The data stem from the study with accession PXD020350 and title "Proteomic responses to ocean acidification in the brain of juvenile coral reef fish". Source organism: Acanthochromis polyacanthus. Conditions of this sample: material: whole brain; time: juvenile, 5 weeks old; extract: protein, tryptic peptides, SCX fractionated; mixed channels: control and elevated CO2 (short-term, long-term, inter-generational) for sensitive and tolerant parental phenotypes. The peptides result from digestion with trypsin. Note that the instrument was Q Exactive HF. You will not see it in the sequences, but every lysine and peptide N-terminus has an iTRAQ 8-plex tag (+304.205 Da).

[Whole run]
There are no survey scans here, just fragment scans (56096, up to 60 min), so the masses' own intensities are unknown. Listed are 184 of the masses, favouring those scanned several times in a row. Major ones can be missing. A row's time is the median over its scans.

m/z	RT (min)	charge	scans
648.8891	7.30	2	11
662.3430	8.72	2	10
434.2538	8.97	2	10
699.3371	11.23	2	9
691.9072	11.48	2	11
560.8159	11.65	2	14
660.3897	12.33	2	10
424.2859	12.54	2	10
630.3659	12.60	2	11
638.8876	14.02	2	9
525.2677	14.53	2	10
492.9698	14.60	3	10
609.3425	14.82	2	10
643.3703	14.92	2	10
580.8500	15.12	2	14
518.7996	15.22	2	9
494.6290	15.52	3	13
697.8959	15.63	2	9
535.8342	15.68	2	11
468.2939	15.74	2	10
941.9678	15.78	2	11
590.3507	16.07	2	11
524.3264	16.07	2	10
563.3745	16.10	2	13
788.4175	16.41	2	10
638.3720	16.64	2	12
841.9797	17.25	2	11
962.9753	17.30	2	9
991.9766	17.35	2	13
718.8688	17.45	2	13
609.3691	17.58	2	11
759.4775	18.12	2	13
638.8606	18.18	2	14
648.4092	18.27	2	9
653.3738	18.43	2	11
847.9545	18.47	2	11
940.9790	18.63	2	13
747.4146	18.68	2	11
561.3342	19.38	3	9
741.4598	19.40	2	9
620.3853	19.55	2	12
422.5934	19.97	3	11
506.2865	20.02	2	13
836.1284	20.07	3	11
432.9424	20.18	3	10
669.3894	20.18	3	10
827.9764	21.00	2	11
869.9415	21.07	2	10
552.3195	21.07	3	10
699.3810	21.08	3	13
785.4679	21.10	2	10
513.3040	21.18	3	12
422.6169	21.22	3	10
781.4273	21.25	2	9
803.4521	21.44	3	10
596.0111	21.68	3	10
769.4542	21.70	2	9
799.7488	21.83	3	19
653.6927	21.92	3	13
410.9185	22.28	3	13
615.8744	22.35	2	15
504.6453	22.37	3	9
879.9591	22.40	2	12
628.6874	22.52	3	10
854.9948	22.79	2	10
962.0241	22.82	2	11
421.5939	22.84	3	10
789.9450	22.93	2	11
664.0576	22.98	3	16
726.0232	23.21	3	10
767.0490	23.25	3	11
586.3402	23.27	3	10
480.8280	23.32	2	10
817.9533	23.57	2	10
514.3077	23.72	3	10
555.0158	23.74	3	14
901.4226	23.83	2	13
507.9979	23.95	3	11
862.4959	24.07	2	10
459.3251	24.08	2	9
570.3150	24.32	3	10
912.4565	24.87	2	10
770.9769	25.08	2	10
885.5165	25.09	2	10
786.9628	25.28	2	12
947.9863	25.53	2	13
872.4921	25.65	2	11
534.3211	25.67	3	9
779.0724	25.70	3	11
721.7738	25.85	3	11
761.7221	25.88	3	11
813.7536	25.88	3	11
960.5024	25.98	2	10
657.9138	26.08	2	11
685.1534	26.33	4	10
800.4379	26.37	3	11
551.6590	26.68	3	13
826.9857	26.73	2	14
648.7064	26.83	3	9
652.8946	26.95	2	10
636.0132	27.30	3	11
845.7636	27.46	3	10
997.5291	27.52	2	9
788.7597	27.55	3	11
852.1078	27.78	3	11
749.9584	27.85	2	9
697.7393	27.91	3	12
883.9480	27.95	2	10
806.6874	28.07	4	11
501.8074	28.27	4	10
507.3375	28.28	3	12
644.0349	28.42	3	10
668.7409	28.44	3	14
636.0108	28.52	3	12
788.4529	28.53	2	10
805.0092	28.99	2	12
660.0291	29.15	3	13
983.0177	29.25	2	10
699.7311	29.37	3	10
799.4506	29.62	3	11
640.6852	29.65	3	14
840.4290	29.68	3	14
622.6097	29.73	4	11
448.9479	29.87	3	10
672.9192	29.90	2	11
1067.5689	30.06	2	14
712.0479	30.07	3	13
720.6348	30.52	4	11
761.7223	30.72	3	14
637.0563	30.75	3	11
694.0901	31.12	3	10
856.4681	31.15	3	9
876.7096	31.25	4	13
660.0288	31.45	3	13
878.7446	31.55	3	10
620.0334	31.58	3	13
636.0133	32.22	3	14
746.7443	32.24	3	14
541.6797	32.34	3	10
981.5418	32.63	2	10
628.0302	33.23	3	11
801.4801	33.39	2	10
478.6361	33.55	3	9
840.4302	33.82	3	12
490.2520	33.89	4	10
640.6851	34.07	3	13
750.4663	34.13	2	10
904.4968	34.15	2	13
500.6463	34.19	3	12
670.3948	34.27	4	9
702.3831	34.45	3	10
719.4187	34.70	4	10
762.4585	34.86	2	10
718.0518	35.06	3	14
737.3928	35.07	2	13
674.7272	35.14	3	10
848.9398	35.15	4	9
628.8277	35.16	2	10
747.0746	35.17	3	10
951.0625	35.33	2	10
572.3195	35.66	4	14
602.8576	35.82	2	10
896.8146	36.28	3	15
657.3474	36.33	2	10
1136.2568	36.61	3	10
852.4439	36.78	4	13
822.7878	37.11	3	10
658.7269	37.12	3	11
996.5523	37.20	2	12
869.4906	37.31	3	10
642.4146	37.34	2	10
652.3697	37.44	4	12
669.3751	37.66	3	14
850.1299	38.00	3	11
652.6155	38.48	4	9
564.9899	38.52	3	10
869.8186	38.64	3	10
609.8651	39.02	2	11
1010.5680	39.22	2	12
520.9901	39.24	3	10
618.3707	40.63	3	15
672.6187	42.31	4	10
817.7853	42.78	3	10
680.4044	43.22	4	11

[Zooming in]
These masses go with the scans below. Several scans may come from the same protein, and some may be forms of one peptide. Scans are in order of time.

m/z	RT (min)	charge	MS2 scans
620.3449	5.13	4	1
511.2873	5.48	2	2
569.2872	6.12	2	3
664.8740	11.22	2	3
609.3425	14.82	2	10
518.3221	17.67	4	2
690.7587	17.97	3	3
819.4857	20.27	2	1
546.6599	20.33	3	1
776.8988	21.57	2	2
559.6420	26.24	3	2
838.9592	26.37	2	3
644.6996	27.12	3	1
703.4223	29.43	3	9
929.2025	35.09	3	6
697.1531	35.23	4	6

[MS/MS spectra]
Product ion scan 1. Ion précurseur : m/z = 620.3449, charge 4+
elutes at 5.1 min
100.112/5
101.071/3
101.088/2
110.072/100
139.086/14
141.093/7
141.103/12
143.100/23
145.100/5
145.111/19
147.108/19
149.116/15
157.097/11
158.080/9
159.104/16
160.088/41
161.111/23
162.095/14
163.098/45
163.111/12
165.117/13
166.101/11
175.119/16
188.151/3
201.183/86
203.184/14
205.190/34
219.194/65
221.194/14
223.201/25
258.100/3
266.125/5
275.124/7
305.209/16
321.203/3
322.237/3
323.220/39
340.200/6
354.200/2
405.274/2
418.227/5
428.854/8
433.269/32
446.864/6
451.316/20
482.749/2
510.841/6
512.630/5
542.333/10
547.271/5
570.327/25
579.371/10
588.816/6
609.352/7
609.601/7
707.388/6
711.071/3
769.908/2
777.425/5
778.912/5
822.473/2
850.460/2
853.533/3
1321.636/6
Proposed peptide: QHHQEEIDHHKK (99%)
Matched peaks: 451.316 = y1 | 510.841 = y3++ | 579.371 = y4++ | 822.473 = y8++ | 433.269 = b1 | 570.327 = b2 | 707.388 = b3 | 354.200 = b3++ | 418.227 = b4++ | 482.749 = b5++ | 547.271 = b6++ | 1321.636 = b8 | 405.274 = a1 | 542.333 = a2 | 101.071 = imm. Q | 110.072 = imm. H

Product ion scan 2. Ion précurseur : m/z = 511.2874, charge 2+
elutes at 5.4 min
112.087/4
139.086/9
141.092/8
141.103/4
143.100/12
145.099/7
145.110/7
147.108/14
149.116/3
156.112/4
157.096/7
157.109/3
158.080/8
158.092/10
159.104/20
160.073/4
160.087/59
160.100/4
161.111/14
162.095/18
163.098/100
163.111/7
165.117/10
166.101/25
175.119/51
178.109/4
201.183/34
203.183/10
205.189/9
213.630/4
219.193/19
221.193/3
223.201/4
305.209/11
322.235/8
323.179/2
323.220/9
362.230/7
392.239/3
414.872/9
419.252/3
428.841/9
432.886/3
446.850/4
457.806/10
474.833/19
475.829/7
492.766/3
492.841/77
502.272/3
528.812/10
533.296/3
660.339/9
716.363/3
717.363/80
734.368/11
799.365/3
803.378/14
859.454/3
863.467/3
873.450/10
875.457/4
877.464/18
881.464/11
Proposed peptide: GGGGGGSIR (60%); else GGGGGGSLR (30%)
Matched peaks, taking the likeliest candidate: 175.119 = y1 | 660.339 = y8 | 362.230 = b1 | 419.252 = b2 | 533.296 = b4 | 734.368 = b7 | 157.109 = y1-H2O | 158.092 = y1-NH3 | 716.363 = b7-H2O | 502.272 = precursor-H2O++ | 112.087 = imm. R-NH3 | 305.209 = cleaved tag

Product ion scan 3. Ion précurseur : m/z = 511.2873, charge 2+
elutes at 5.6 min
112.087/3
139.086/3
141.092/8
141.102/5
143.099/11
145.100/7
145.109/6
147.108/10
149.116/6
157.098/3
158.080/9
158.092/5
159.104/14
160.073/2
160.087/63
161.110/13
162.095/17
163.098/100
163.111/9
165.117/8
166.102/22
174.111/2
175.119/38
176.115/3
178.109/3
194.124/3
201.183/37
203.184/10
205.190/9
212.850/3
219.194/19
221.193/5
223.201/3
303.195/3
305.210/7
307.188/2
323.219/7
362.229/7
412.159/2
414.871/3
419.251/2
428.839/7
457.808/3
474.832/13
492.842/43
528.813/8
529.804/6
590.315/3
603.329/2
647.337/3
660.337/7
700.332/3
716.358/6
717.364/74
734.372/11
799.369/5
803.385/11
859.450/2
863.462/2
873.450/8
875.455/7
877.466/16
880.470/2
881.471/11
Proposed peptide: GGGGGGSIR (60%); else GGGGGGSLR (30%)
Matched peaks, taking the likeliest candidate: 175.119 = y1 | 603.329 = y7 | 660.337 = y8 | 362.229 = b1 | 419.251 = b2 | 590.315 = b5 | 647.337 = b6 | 734.372 = b7 | 158.092 = y1-NH3 | 716.358 = b7-H2O | 112.087 = imm. R-NH3 | 305.210 = cleaved tag

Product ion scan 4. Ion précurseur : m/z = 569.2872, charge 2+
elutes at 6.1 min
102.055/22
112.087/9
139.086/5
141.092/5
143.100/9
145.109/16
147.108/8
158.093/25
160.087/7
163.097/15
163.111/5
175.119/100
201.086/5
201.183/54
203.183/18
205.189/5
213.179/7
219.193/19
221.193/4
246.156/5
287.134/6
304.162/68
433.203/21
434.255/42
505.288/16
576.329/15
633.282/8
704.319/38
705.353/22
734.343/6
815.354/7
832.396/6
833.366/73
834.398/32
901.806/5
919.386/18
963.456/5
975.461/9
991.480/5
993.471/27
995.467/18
Proposed peptide: EAAEEER (99%)
Matched peaks: 175.119 = y1 | 304.162 = y2 | 433.203 = y3 | 633.282 = y5 | 704.319 = y6 | 434.255 = b1 | 505.288 = b2 | 576.329 = b3 | 963.456 = b6 | 158.093 = y1-NH3 | 287.134 = y2-NH3 | 201.086 = internal AE | 102.055 = imm. E | 112.087 = imm. R-NH3

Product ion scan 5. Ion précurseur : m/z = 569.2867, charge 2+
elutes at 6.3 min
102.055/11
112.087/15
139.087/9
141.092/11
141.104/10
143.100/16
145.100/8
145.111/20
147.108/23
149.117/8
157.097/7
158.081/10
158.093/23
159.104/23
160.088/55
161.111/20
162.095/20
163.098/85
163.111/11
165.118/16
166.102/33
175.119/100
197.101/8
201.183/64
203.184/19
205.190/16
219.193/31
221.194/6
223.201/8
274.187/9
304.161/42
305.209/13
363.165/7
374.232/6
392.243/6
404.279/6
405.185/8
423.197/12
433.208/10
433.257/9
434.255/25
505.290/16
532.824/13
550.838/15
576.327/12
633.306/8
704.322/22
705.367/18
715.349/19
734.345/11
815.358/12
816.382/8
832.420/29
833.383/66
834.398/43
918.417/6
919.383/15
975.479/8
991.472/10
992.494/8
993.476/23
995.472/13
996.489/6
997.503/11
Same precursor as scan 4 and at about the same time. Shared peaks include scan 4's b1, b2, b3, y1, y2, y3 and y6.
Proposed peptide: EAAEEER (99%)
Matched peaks: 175.119 = y1 | 304.161 = y2 | 433.208 = y3 | 704.322 = y6 | 434.255 = b1 | 505.290 = b2 | 576.327 = b3 | 705.367 = b4 | 158.093 = y1-NH3 | 102.055 = imm. E | 112.087 = imm. R-NH3

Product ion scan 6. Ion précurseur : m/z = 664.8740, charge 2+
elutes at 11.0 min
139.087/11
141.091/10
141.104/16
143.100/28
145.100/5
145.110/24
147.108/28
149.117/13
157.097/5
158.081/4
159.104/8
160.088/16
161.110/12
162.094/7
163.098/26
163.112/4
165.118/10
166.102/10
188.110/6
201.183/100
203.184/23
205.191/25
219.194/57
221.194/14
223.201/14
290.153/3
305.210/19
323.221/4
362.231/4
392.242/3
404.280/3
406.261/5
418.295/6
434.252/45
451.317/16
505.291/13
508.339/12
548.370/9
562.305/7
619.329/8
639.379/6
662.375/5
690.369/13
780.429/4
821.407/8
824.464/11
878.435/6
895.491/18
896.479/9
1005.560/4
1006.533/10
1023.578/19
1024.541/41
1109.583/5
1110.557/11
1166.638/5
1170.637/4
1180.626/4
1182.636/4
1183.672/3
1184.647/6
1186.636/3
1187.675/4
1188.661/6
Proposed peptide: EAGGAMGK (99%)
Matched peaks: 451.317 = y1 | 508.339 = y2 | 639.379 = y3 | 824.464 = y6 | 895.491 = y7 | 434.252 = b1 | 505.291 = b2 | 562.305 = b3 | 619.329 = b4 | 690.369 = b5 | 821.407 = b6 | 878.435 = b7 | 406.261 = a1 | 662.375 = a5 | 305.210 = cleaved tag

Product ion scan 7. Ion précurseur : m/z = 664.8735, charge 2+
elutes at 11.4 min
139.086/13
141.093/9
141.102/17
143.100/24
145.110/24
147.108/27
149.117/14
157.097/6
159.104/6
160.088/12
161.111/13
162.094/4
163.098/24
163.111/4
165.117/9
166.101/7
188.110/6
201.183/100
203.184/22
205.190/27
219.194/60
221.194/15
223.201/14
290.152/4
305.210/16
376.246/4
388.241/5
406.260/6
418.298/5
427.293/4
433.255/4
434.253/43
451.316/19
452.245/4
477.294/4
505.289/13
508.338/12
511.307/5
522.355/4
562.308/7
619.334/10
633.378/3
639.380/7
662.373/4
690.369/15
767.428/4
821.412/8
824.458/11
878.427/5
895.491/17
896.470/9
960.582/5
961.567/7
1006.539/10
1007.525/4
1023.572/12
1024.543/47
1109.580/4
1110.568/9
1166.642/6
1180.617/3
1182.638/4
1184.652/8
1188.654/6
The same precursor as scan 6 and at about the same time. Recurring here: that scan's b5, b6, b7, y1, y2, y3, y6 and y7.
Proposed peptide: EAGGAMGK (99%)
Matched peaks: 451.316 = y1 | 508.338 = y2 | 639.380 = y3 | 767.428 = y5 | 824.458 = y6 | 895.491 = y7 | 434.253 = b1 | 505.289 = b2 | 562.308 = b3 | 619.334 = b4 | 690.369 = b5 | 821.412 = b6 | 878.427 = b7 | 406.260 = a1 | 477.294 = a2 | 662.373 = a5 | 305.210 = cleaved tag

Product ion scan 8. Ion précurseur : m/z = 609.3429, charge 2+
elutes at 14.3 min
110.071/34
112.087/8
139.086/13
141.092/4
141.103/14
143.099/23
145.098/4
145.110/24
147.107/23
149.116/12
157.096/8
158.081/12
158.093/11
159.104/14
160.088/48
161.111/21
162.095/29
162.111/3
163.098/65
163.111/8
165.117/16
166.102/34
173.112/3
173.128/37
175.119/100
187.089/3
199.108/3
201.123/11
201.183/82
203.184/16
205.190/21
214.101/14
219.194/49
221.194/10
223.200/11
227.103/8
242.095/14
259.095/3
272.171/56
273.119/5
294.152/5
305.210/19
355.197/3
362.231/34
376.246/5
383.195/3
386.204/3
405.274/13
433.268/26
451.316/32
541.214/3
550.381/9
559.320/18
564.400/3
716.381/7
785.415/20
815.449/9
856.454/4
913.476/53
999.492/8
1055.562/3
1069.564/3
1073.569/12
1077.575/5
Proposed peptide: GAPEGVIDR (99%)
Matched peaks: 175.119 = y1 | 559.320 = y5 | 785.415 = y7 | 856.454 = y8 | 362.231 = b1 | 433.268 = b2 | 716.381 = b5 | 815.449 = b6 | 158.093 = y1-NH3 | 273.119 = y2-NH3 | 386.204 = y3-NH3 | 405.274 = a2 | 112.087 = imm. R-NH3 | 305.210 = cleaved tag

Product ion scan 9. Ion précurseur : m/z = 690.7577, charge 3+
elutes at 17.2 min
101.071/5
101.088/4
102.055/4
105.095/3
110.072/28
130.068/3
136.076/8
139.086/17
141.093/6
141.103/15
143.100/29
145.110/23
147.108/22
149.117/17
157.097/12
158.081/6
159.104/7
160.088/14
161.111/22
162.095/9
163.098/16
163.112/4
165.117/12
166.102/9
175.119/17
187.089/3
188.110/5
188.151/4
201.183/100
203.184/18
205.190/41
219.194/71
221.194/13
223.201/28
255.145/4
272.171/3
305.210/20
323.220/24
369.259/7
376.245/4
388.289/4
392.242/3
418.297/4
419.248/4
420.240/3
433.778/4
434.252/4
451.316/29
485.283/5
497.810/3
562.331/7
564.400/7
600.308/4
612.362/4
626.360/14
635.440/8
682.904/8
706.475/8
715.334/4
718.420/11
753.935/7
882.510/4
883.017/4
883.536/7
Proposed peptide: KEQEQLAALK (90%)
Matched peaks: 451.316 = y1 | 564.400 = y2 | 635.440 = y3 | 706.475 = y4 | 369.259 = b1++ | 433.778 = b2++ | 497.810 = b3++ | 562.331 = b4++ | 626.360 = b5++ | 682.904 = b6++ | 718.420 = b7++ | 753.935 = b8++ | 101.071 = imm. Q | 102.055 = imm. E | 305.210 = cleaved tag

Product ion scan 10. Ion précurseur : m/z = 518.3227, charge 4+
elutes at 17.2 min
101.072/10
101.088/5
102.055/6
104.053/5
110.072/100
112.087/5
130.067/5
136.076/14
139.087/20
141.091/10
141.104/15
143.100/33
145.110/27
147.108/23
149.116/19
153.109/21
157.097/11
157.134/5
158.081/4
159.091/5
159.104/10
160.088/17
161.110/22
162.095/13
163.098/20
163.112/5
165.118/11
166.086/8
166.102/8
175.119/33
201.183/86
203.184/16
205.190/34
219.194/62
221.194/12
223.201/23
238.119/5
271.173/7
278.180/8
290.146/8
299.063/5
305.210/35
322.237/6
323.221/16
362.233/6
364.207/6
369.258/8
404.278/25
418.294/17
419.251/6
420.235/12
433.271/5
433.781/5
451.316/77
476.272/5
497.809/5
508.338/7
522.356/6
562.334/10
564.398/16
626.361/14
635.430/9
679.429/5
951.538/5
Same neutral mass as scan 9, in a different charge state and at about the same time. Recurring here: that scan's b1++, b2++, b3++, b4++, b5++, y1, y2 and y3.
Proposed peptide: KEQEQLAALK (90%)
Matched peaks: 451.316 = y1 | 564.398 = y2 | 635.430 = y3 | 369.258 = b1++ | 433.781 = b2++ | 497.809 = b3++ | 562.334 = b4++ | 626.361 = b5++ | 101.072 = imm. Q | 102.055 = imm. E | 305.210 = cleaved tag

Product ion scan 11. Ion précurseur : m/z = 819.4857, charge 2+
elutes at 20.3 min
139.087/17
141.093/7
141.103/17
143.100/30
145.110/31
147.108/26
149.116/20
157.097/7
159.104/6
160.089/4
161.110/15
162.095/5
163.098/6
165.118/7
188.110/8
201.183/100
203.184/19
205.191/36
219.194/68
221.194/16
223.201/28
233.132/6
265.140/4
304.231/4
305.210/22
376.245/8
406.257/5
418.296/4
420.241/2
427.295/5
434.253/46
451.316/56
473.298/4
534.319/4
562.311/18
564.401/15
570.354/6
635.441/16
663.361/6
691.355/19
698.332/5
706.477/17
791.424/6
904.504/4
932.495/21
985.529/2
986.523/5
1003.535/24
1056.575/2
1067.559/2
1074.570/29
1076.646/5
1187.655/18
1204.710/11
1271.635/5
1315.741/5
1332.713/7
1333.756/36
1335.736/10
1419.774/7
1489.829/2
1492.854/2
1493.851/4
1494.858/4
Against scan 9, the neutral mass is about 432.29 Da lighter. Shared peaks include that scan's y1, y2, y3 and y4.
Proposed peptide: EQEQLAALK (99%)
Matched peaks: 451.316 = y1 | 564.401 = y2 | 635.441 = y3 | 706.477 = y4 | 1204.710 = y8 | 434.253 = b1 | 562.311 = b2 | 691.355 = b3 | 932.495 = b5 | 1003.535 = b6 | 1074.570 = b7 | 1187.655 = b8 | 985.529 = b6-H2O | 406.257 = a1 | 534.319 = a2 | 663.361 = a3 | 904.504 = a5 | 305.210 = cleaved tag

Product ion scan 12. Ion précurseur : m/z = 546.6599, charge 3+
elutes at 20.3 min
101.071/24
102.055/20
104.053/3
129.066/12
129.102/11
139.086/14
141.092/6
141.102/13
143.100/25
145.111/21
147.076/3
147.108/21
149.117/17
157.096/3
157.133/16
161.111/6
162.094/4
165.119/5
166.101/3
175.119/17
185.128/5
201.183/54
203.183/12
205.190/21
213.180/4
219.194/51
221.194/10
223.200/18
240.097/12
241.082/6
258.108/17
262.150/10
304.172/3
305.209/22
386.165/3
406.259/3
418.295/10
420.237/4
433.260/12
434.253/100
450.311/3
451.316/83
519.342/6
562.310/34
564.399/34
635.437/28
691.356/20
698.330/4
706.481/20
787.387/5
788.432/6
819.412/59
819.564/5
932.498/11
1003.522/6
Same neutral mass as scan 11, at another charge and at about the same time. The peaks in common include scan 11's b2, b3, b5, b6, y1, y2, y3 and y4.
Proposed peptide: EQEQLAALK (99%)
Matched peaks: 451.316 = y1 | 564.399 = y2 | 635.437 = y3 | 706.481 = y4 | 819.564 = y5 | 434.253 = b1 | 562.310 = b2 | 691.356 = b3 | 819.412 = b4 | 932.498 = b5 | 1003.522 = b6 | 406.259 = a1 | 157.133 = internal LA-CO | 185.128 = internal LA | 240.097 = internal QE-H2O | 258.108 = internal QE | 386.165 = internal QEQ | 101.071 = imm. Q | 102.055 = imm. E

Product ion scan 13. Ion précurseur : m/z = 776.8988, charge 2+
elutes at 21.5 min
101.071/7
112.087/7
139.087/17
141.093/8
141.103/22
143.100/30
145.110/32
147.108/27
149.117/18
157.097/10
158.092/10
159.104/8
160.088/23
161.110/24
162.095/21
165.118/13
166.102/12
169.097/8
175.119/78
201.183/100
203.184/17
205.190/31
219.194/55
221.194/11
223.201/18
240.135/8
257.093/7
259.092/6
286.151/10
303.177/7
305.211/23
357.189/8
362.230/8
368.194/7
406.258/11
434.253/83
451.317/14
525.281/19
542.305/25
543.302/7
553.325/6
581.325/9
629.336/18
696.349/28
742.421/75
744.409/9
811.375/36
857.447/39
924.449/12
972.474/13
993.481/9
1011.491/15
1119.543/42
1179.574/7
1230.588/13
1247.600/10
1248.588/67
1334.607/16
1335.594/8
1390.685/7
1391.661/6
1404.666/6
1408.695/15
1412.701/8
Proposed peptide: EFDDLSPAAQR (99%)
Matched peaks: 175.119 = y1 | 303.177 = y2 | 542.305 = y5 | 629.336 = y6 | 742.421 = y7 | 857.447 = y8 | 972.474 = y9 | 1119.543 = y10 | 434.253 = b1 | 581.325 = b2 | 696.349 = b3 | 811.375 = b4 | 1011.491 = b6 | 1179.574 = b8 | 158.092 = y1-NH3 | 286.151 = y2-NH3 | 357.189 = y3-NH3 | 525.281 = y5-NH3 | 993.481 = b6-H2O | 406.258 = a1 | 553.325 = a2 | 141.103 = internal PA-CO | 169.097 = internal PA | 240.135 = internal PAA | 368.194 = internal PAAQ | 101.071 = imm. Q | 112.087 = imm. R-NH3 | 305.211 = cleaved tag

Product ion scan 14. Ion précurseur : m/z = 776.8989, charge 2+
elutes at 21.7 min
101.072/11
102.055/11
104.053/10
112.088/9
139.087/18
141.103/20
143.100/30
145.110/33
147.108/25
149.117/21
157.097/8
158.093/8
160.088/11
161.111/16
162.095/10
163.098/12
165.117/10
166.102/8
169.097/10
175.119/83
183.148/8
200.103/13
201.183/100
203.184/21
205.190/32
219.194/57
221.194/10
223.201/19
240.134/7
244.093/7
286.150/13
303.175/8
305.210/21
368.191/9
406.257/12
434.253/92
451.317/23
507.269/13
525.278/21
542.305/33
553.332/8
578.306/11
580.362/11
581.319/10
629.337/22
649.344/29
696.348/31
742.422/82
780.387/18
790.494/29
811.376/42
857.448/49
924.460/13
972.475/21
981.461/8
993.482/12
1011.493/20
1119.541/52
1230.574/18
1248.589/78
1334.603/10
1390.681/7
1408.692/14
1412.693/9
Same precursor as scan 13 and at about the same time. The peaks in common include that scan's y1, y2, y5, y6, y7, y8, y9 and y10.
Proposed peptide: EFDDLSPAAQR (99%)
Matched peaks: 175.119 = y1 | 303.175 = y2 | 542.305 = y5 | 629.337 = y6 | 742.422 = y7 | 857.448 = y8 | 972.475 = y9 | 1119.541 = y10 | 434.253 = b1 | 581.319 = b2 | 696.348 = b3 | 811.376 = b4 | 924.460 = b5 | 1011.493 = b6 | 158.093 = y1-NH3 | 286.150 = y2-NH3 | 525.278 = y5-NH3 | 993.482 = b6-H2O | 406.257 = a1 | 553.332 = a2 | 141.103 = internal PA-CO | 169.097 = internal PA | 200.103 = internal AQ | 240.134 = internal PAA | 368.191 = internal PAAQ | 101.072 = imm. Q | 102.055 = imm. E | 112.088 = imm. R-NH3 | 305.210 = cleaved tag
Probably mixed in: SDAAMSNEAQVEPLEK [z=3] - 451.317 = y1 | 507.269 = b2 | 578.306 = b3 | 580.362 = y2 | 649.344 = b4 | 780.387 = b5 | 790.494 = y4 | 981.461 = b7

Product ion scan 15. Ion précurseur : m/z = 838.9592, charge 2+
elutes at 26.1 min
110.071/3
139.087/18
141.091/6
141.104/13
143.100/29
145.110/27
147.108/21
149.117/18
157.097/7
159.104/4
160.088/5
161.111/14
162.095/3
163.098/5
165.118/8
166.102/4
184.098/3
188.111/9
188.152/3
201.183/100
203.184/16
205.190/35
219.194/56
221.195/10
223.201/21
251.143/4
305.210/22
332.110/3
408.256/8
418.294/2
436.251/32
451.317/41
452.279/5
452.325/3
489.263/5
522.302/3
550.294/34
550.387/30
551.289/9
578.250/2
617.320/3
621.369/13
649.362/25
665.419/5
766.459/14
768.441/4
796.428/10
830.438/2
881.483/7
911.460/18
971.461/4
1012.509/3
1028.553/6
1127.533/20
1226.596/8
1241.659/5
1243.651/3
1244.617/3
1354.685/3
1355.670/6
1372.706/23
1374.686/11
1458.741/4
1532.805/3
Proposed peptide: MNVFDTDVK (99%)
Matched peaks: 451.317 = y1 | 550.387 = y2 | 665.419 = y3 | 766.459 = y4 | 881.483 = y5 | 1028.553 = y6 | 1241.659 = y8 | 436.251 = b1 | 550.294 = b2 | 649.362 = b3 | 796.428 = b4 | 911.460 = b5 | 1012.509 = b6 | 1127.533 = b7 | 1226.596 = b8 | 408.256 = a1 | 522.302 = a2 | 621.369 = a3 | 830.438 = precursor-NH3++ | 332.110 = internal DTD | 305.210 = cleaved tag

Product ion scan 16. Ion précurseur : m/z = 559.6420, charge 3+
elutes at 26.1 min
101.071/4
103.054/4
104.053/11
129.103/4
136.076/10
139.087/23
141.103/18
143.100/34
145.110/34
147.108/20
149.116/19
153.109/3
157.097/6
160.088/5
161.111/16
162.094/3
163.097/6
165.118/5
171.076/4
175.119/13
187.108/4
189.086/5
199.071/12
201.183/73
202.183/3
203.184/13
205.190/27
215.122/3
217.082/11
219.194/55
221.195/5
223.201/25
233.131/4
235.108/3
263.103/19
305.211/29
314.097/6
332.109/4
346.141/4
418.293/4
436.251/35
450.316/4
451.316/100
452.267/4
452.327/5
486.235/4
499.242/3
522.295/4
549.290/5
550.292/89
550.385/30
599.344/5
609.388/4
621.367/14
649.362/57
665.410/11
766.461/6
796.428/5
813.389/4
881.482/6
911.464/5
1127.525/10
The same neutral mass as scan 15, in a different charge state and at about the same time. The peaks in common include scan 15's b4, b5, b7, y1, y2, y3, y4 and y5.
Proposed peptide: MNVFDTDVK (99%)
Matched peaks: 451.316 = y1 | 550.385 = y2 | 665.410 = y3 | 766.461 = y4 | 881.482 = y5 | 436.251 = b1 | 550.292 = b2 | 649.362 = b3 | 796.428 = b4 | 911.464 = b5 | 1127.525 = b7 | 522.295 = a2 | 621.367 = a3 | 314.097 = internal DTD-H2O | 332.109 = internal DTD | 104.053 = imm. M | 305.211 = cleaved tag

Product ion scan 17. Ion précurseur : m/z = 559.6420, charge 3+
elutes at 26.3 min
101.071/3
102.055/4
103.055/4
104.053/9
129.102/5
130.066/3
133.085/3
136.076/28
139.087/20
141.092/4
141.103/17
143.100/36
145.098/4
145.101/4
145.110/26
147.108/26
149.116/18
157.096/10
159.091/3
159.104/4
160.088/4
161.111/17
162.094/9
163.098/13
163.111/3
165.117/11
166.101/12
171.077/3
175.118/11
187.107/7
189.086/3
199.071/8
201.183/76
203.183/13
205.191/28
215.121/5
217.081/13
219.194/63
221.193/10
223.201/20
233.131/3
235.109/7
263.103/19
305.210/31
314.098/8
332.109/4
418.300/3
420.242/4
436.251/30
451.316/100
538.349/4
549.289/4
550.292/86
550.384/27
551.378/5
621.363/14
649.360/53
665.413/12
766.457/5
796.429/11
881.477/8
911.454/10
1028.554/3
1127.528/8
Same precursor as scan 16 and at about the same time. Shared peaks include scan 16's b4, b5, b7, y1, y2, y3, y4 and y5.
Proposed peptide: MNVFDTDVK (99%)
Matched peaks: 451.316 = y1 | 550.384 = y2 | 665.413 = y3 | 766.457 = y4 | 881.477 = y5 | 1028.554 = y6 | 436.251 = b1 | 550.292 = b2 | 649.360 = b3 | 796.429 = b4 | 911.454 = b5 | 1127.528 = b7 | 621.363 = a3 | 314.098 = internal DTD-H2O | 332.109 = internal DTD | 104.053 = imm. M | 305.210 = cleaved tag

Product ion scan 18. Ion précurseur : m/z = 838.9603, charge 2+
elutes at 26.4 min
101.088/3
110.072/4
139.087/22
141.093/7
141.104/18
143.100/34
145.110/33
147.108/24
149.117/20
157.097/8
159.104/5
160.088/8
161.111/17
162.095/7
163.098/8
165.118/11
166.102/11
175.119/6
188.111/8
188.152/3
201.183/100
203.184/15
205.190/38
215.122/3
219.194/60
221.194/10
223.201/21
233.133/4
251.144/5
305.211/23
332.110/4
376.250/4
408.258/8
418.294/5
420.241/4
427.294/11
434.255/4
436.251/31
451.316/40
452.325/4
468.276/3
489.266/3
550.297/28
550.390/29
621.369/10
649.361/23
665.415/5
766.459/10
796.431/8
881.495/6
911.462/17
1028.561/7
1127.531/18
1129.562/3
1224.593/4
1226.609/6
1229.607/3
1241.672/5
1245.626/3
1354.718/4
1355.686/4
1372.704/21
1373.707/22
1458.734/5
Same neutral mass as scan 16, at another charge and at about the same time. The peaks in common include that scan's b4, b5, b7, y1, y2, y3, y4 and y5.
Proposed peptide: MNVFDTDVK (99%)
Matched peaks: 451.316 = y1 | 550.390 = y2 | 665.415 = y3 | 766.459 = y4 | 881.495 = y5 | 1028.561 = y6 | 1241.672 = y8 | 436.251 = b1 | 550.297 = b2 | 649.361 = b3 | 796.431 = b4 | 911.462 = b5 | 1127.531 = b7 | 1226.609 = b8 | 408.258 = a1 | 621.369 = a3 | 332.110 = internal DTD | 305.211 = cleaved tag

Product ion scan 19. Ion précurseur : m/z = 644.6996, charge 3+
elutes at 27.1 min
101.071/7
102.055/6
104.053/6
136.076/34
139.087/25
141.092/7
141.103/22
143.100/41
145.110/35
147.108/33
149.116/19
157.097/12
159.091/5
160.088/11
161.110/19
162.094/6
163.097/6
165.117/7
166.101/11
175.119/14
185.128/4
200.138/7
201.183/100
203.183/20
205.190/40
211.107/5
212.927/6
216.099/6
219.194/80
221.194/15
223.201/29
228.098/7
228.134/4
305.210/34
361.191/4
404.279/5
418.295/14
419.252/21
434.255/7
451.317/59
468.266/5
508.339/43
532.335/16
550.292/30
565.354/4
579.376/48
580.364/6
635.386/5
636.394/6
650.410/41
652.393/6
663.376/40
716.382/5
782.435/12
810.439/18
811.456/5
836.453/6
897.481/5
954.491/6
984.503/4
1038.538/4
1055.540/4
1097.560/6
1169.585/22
Proposed peptide: NMLFSGTNIAAGK (99%)
Matched peaks: 451.317 = y1 | 508.339 = y2 | 579.376 = y3 | 650.410 = y4 | 419.252 = b1 | 550.292 = b2 | 663.376 = b3 | 810.439 = b4 | 897.481 = b5 | 954.491 = b6 | 1055.540 = b7 | 1169.585 = b8 | 1038.538 = b7-NH3 | 635.386 = a3 | 104.053 = imm. M | 305.210 = cleaved tag

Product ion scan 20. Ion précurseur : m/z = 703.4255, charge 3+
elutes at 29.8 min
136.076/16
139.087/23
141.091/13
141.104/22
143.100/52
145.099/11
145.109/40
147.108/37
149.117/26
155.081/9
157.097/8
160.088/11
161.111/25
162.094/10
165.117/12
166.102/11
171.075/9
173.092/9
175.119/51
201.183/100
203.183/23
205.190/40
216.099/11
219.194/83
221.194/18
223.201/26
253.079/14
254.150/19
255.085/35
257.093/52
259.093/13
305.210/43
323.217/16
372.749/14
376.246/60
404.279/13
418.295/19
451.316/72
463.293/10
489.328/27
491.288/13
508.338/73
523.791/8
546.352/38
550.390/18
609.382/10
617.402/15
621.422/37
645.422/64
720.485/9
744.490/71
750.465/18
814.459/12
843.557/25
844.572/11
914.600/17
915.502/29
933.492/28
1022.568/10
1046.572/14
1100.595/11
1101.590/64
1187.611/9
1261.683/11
Proposed peptide: AIGVVVATAGNTEIGK (99%)
Matched peaks: 451.316 = y1 | 508.338 = y2 | 621.422 = y3 | 750.465 = y4 | 1022.568 = y7 | 376.246 = b1 | 489.328 = b2 | 546.352 = b3 | 645.422 = b4 | 744.490 = b5 | 843.557 = b6 | 914.600 = b7 | 305.210 = cleaved tag

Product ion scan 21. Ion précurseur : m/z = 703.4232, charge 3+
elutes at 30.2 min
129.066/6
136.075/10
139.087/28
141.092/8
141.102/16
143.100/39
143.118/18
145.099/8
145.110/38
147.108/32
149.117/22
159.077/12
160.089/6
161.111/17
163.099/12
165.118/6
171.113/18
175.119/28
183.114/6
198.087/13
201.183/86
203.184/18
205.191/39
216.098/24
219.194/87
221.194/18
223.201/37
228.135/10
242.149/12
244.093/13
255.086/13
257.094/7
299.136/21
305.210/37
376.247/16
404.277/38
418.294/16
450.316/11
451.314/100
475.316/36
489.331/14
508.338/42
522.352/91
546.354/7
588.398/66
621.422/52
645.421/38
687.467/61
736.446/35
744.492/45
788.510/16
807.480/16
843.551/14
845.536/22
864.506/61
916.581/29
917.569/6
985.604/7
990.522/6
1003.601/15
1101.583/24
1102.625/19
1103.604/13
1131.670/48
Same precursor as scan 20 and at about the same time. The peaks in common include that scan's b2, b3, b4, b5, b6, y1, y2 and y3.
Proposed peptide: AIGVVVATAGNTEIGK (98%)
Matched peaks: 451.314 = y1 | 508.338 = y2 | 621.422 = y3 | 376.247 = b1 | 489.331 = b2 | 546.354 = b3 | 645.421 = b4 | 744.492 = b5 | 843.551 = b6 | 305.210 = cleaved tag

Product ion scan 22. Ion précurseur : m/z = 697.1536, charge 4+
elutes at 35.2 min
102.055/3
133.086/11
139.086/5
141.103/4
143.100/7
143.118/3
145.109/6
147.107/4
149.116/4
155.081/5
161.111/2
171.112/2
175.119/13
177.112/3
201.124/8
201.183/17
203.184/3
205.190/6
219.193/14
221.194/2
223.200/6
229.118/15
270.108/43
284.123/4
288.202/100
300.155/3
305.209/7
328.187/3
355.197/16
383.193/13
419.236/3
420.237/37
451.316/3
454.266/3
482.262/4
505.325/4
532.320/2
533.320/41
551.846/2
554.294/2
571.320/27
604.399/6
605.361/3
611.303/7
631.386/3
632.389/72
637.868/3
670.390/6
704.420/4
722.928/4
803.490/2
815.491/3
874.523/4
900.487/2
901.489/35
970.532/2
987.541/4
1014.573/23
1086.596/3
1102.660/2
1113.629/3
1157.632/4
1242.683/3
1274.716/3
Proposed peptide: DIVPGDIVEVAVGDKVPADIR (99%)
Matched peaks: 175.119 = y1 | 288.202 = y2 | 571.320 = y5 | 670.390 = y6 | 551.846 = y7++ | 1274.716 = y9 | 637.868 = y9++ | 722.928 = y11++ | 420.237 = b1 | 533.320 = b2 | 632.389 = b3 | 901.489 = b6 | 1014.573 = b7 | 1113.629 = b8 | 1242.683 = b9 | 554.294 = y5-NH3 | 505.325 = a2 | 604.399 = a3 | 143.118 = internal VA-CO | 155.081 = internal PG | 171.112 = internal VA | 201.124 = internal DI-CO | 229.118 = internal DI | 270.108 = internal PGD | 284.123 = internal PAD | 300.155 = internal EVA | 328.187 = internal DIV | 383.193 = internal PGDI | 482.262 = internal PGDIV | 611.303 = internal PGDIVE | 704.420 = internal VGDK | 102.055 = imm. E | 305.209 = cleaved tag

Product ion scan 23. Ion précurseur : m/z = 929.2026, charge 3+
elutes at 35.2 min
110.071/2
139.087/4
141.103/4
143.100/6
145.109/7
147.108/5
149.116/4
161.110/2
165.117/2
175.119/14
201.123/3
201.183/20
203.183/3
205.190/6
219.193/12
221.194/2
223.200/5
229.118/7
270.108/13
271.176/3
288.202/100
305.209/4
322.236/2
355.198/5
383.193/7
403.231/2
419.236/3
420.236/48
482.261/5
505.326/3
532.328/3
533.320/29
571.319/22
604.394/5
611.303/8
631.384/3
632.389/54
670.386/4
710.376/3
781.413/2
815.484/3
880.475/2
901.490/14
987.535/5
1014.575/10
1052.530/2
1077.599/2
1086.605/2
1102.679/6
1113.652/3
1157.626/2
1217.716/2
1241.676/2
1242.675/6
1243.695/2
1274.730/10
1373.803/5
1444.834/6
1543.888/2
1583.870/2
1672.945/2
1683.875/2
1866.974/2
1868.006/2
Same neutral mass as scan 22, in a different charge state and at about the same time. The peaks in common include that scan's b7, b8, b9, y1, y2, y5, y6 and y9.
Proposed peptide: DIVPGDIVEVAVGDKVPADIR (99%)
Matched peaks: 175.119 = y1 | 288.202 = y2 | 403.231 = y3 | 571.319 = y5 | 670.386 = y6 | 1102.679 = y7 | 1217.716 = y8 | 1274.730 = y9 | 1373.803 = y10 | 1444.834 = y11 | 1543.888 = y12 | 1672.945 = y13 | 1077.599 = y18++ | 420.236 = b1 | 533.320 = b2 | 632.389 = b3 | 901.490 = b6 | 1014.575 = b7 | 1113.652 = b8 | 1242.675 = b9 | 271.176 = y2-NH3 | 505.326 = a2 | 604.394 = a3 | 201.123 = internal DI-CO | 229.118 = internal DI | 270.108 = internal PGD | 383.193 = internal PGDI | 482.261 = internal PGDIV | 611.303 = internal PGDIVE | 305.209 = cleaved tag

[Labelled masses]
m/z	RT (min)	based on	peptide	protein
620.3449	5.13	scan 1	QHHQEEIDHHKK	ATPase inhibitor, mitochondrial (A0A3Q1F6F6)
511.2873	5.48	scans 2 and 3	GGGGGGSIR (I or L uncertain)	ATPase inhibitor, mitochondrial (A0A3Q1F6F6)
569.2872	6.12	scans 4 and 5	EAAEEER	ATPase inhibitor, mitochondrial (A0A3Q1F6F6)
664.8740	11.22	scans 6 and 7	EAGGAMGK	ATPase inhibitor, mitochondrial (A0A3Q1F6F6)
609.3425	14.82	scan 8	GAPEGVIDR	a variant or close relative of Calcium-transporting ATPase (A0A3Q1EVE2)
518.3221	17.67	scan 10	KEQEQLAALK	ATPase inhibitor, mitochondrial (A0A3Q1F6F6)
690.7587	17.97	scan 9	KEQEQLAALK	ATPase inhibitor, mitochondrial (A0A3Q1F6F6)
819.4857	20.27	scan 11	EQEQLAALK	ATPase inhibitor, mitochondrial (A0A3Q1F6F6)
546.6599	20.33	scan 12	EQEQLAALK	ATPase inhibitor, mitochondrial (A0A3Q1F6F6)
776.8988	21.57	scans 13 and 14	EFDDLSPAAQR	a variant or close relative of Calcium-transporting ATPase (A0A3Q1EVE2)
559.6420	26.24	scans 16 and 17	MNVFDTDVK	a variant or close relative of Calcium-transporting ATPase (A0A3Q1EVE2)
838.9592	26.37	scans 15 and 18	MNVFDTDVK	a variant or close relative of Calcium-transporting ATPase (A0A3Q1EVE2)
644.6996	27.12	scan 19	NMLFSGTNIAAGK	a variant or close relative of Calcium-transporting ATPase (A0A3Q1EVE2)
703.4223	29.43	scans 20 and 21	AIGVVVATAGNTEIGK	a variant or close relative of Calcium-transporting ATPase (A0A3Q1EVE2)
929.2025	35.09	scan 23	DIVPGDIVEVAVGDKVPADIR	Calcium-transporting ATPase (A0A3Q1EVE2)
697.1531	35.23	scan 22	DIVPGDIVEVAVGDKVPADIR	Calcium-transporting ATPase (A0A3Q1EVE2)

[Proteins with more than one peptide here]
- Scans 1, 2, 3, 4, 5, 6, 7, 9, 10, 11 and 12: 6 peptides of ATPase inhibitor, mitochondrial (A0A3Q1F6F6). These scans cover residues 34-50, 52-58 and 63-84 of its 107 residues.
- Scans 8, 13, 14, 15, 16, 17, 18, 19, 20, 21, 22 and 23: 6 peptides of Calcium-transporting ATPase (A0A3Q1EVE2) or of its close relatives.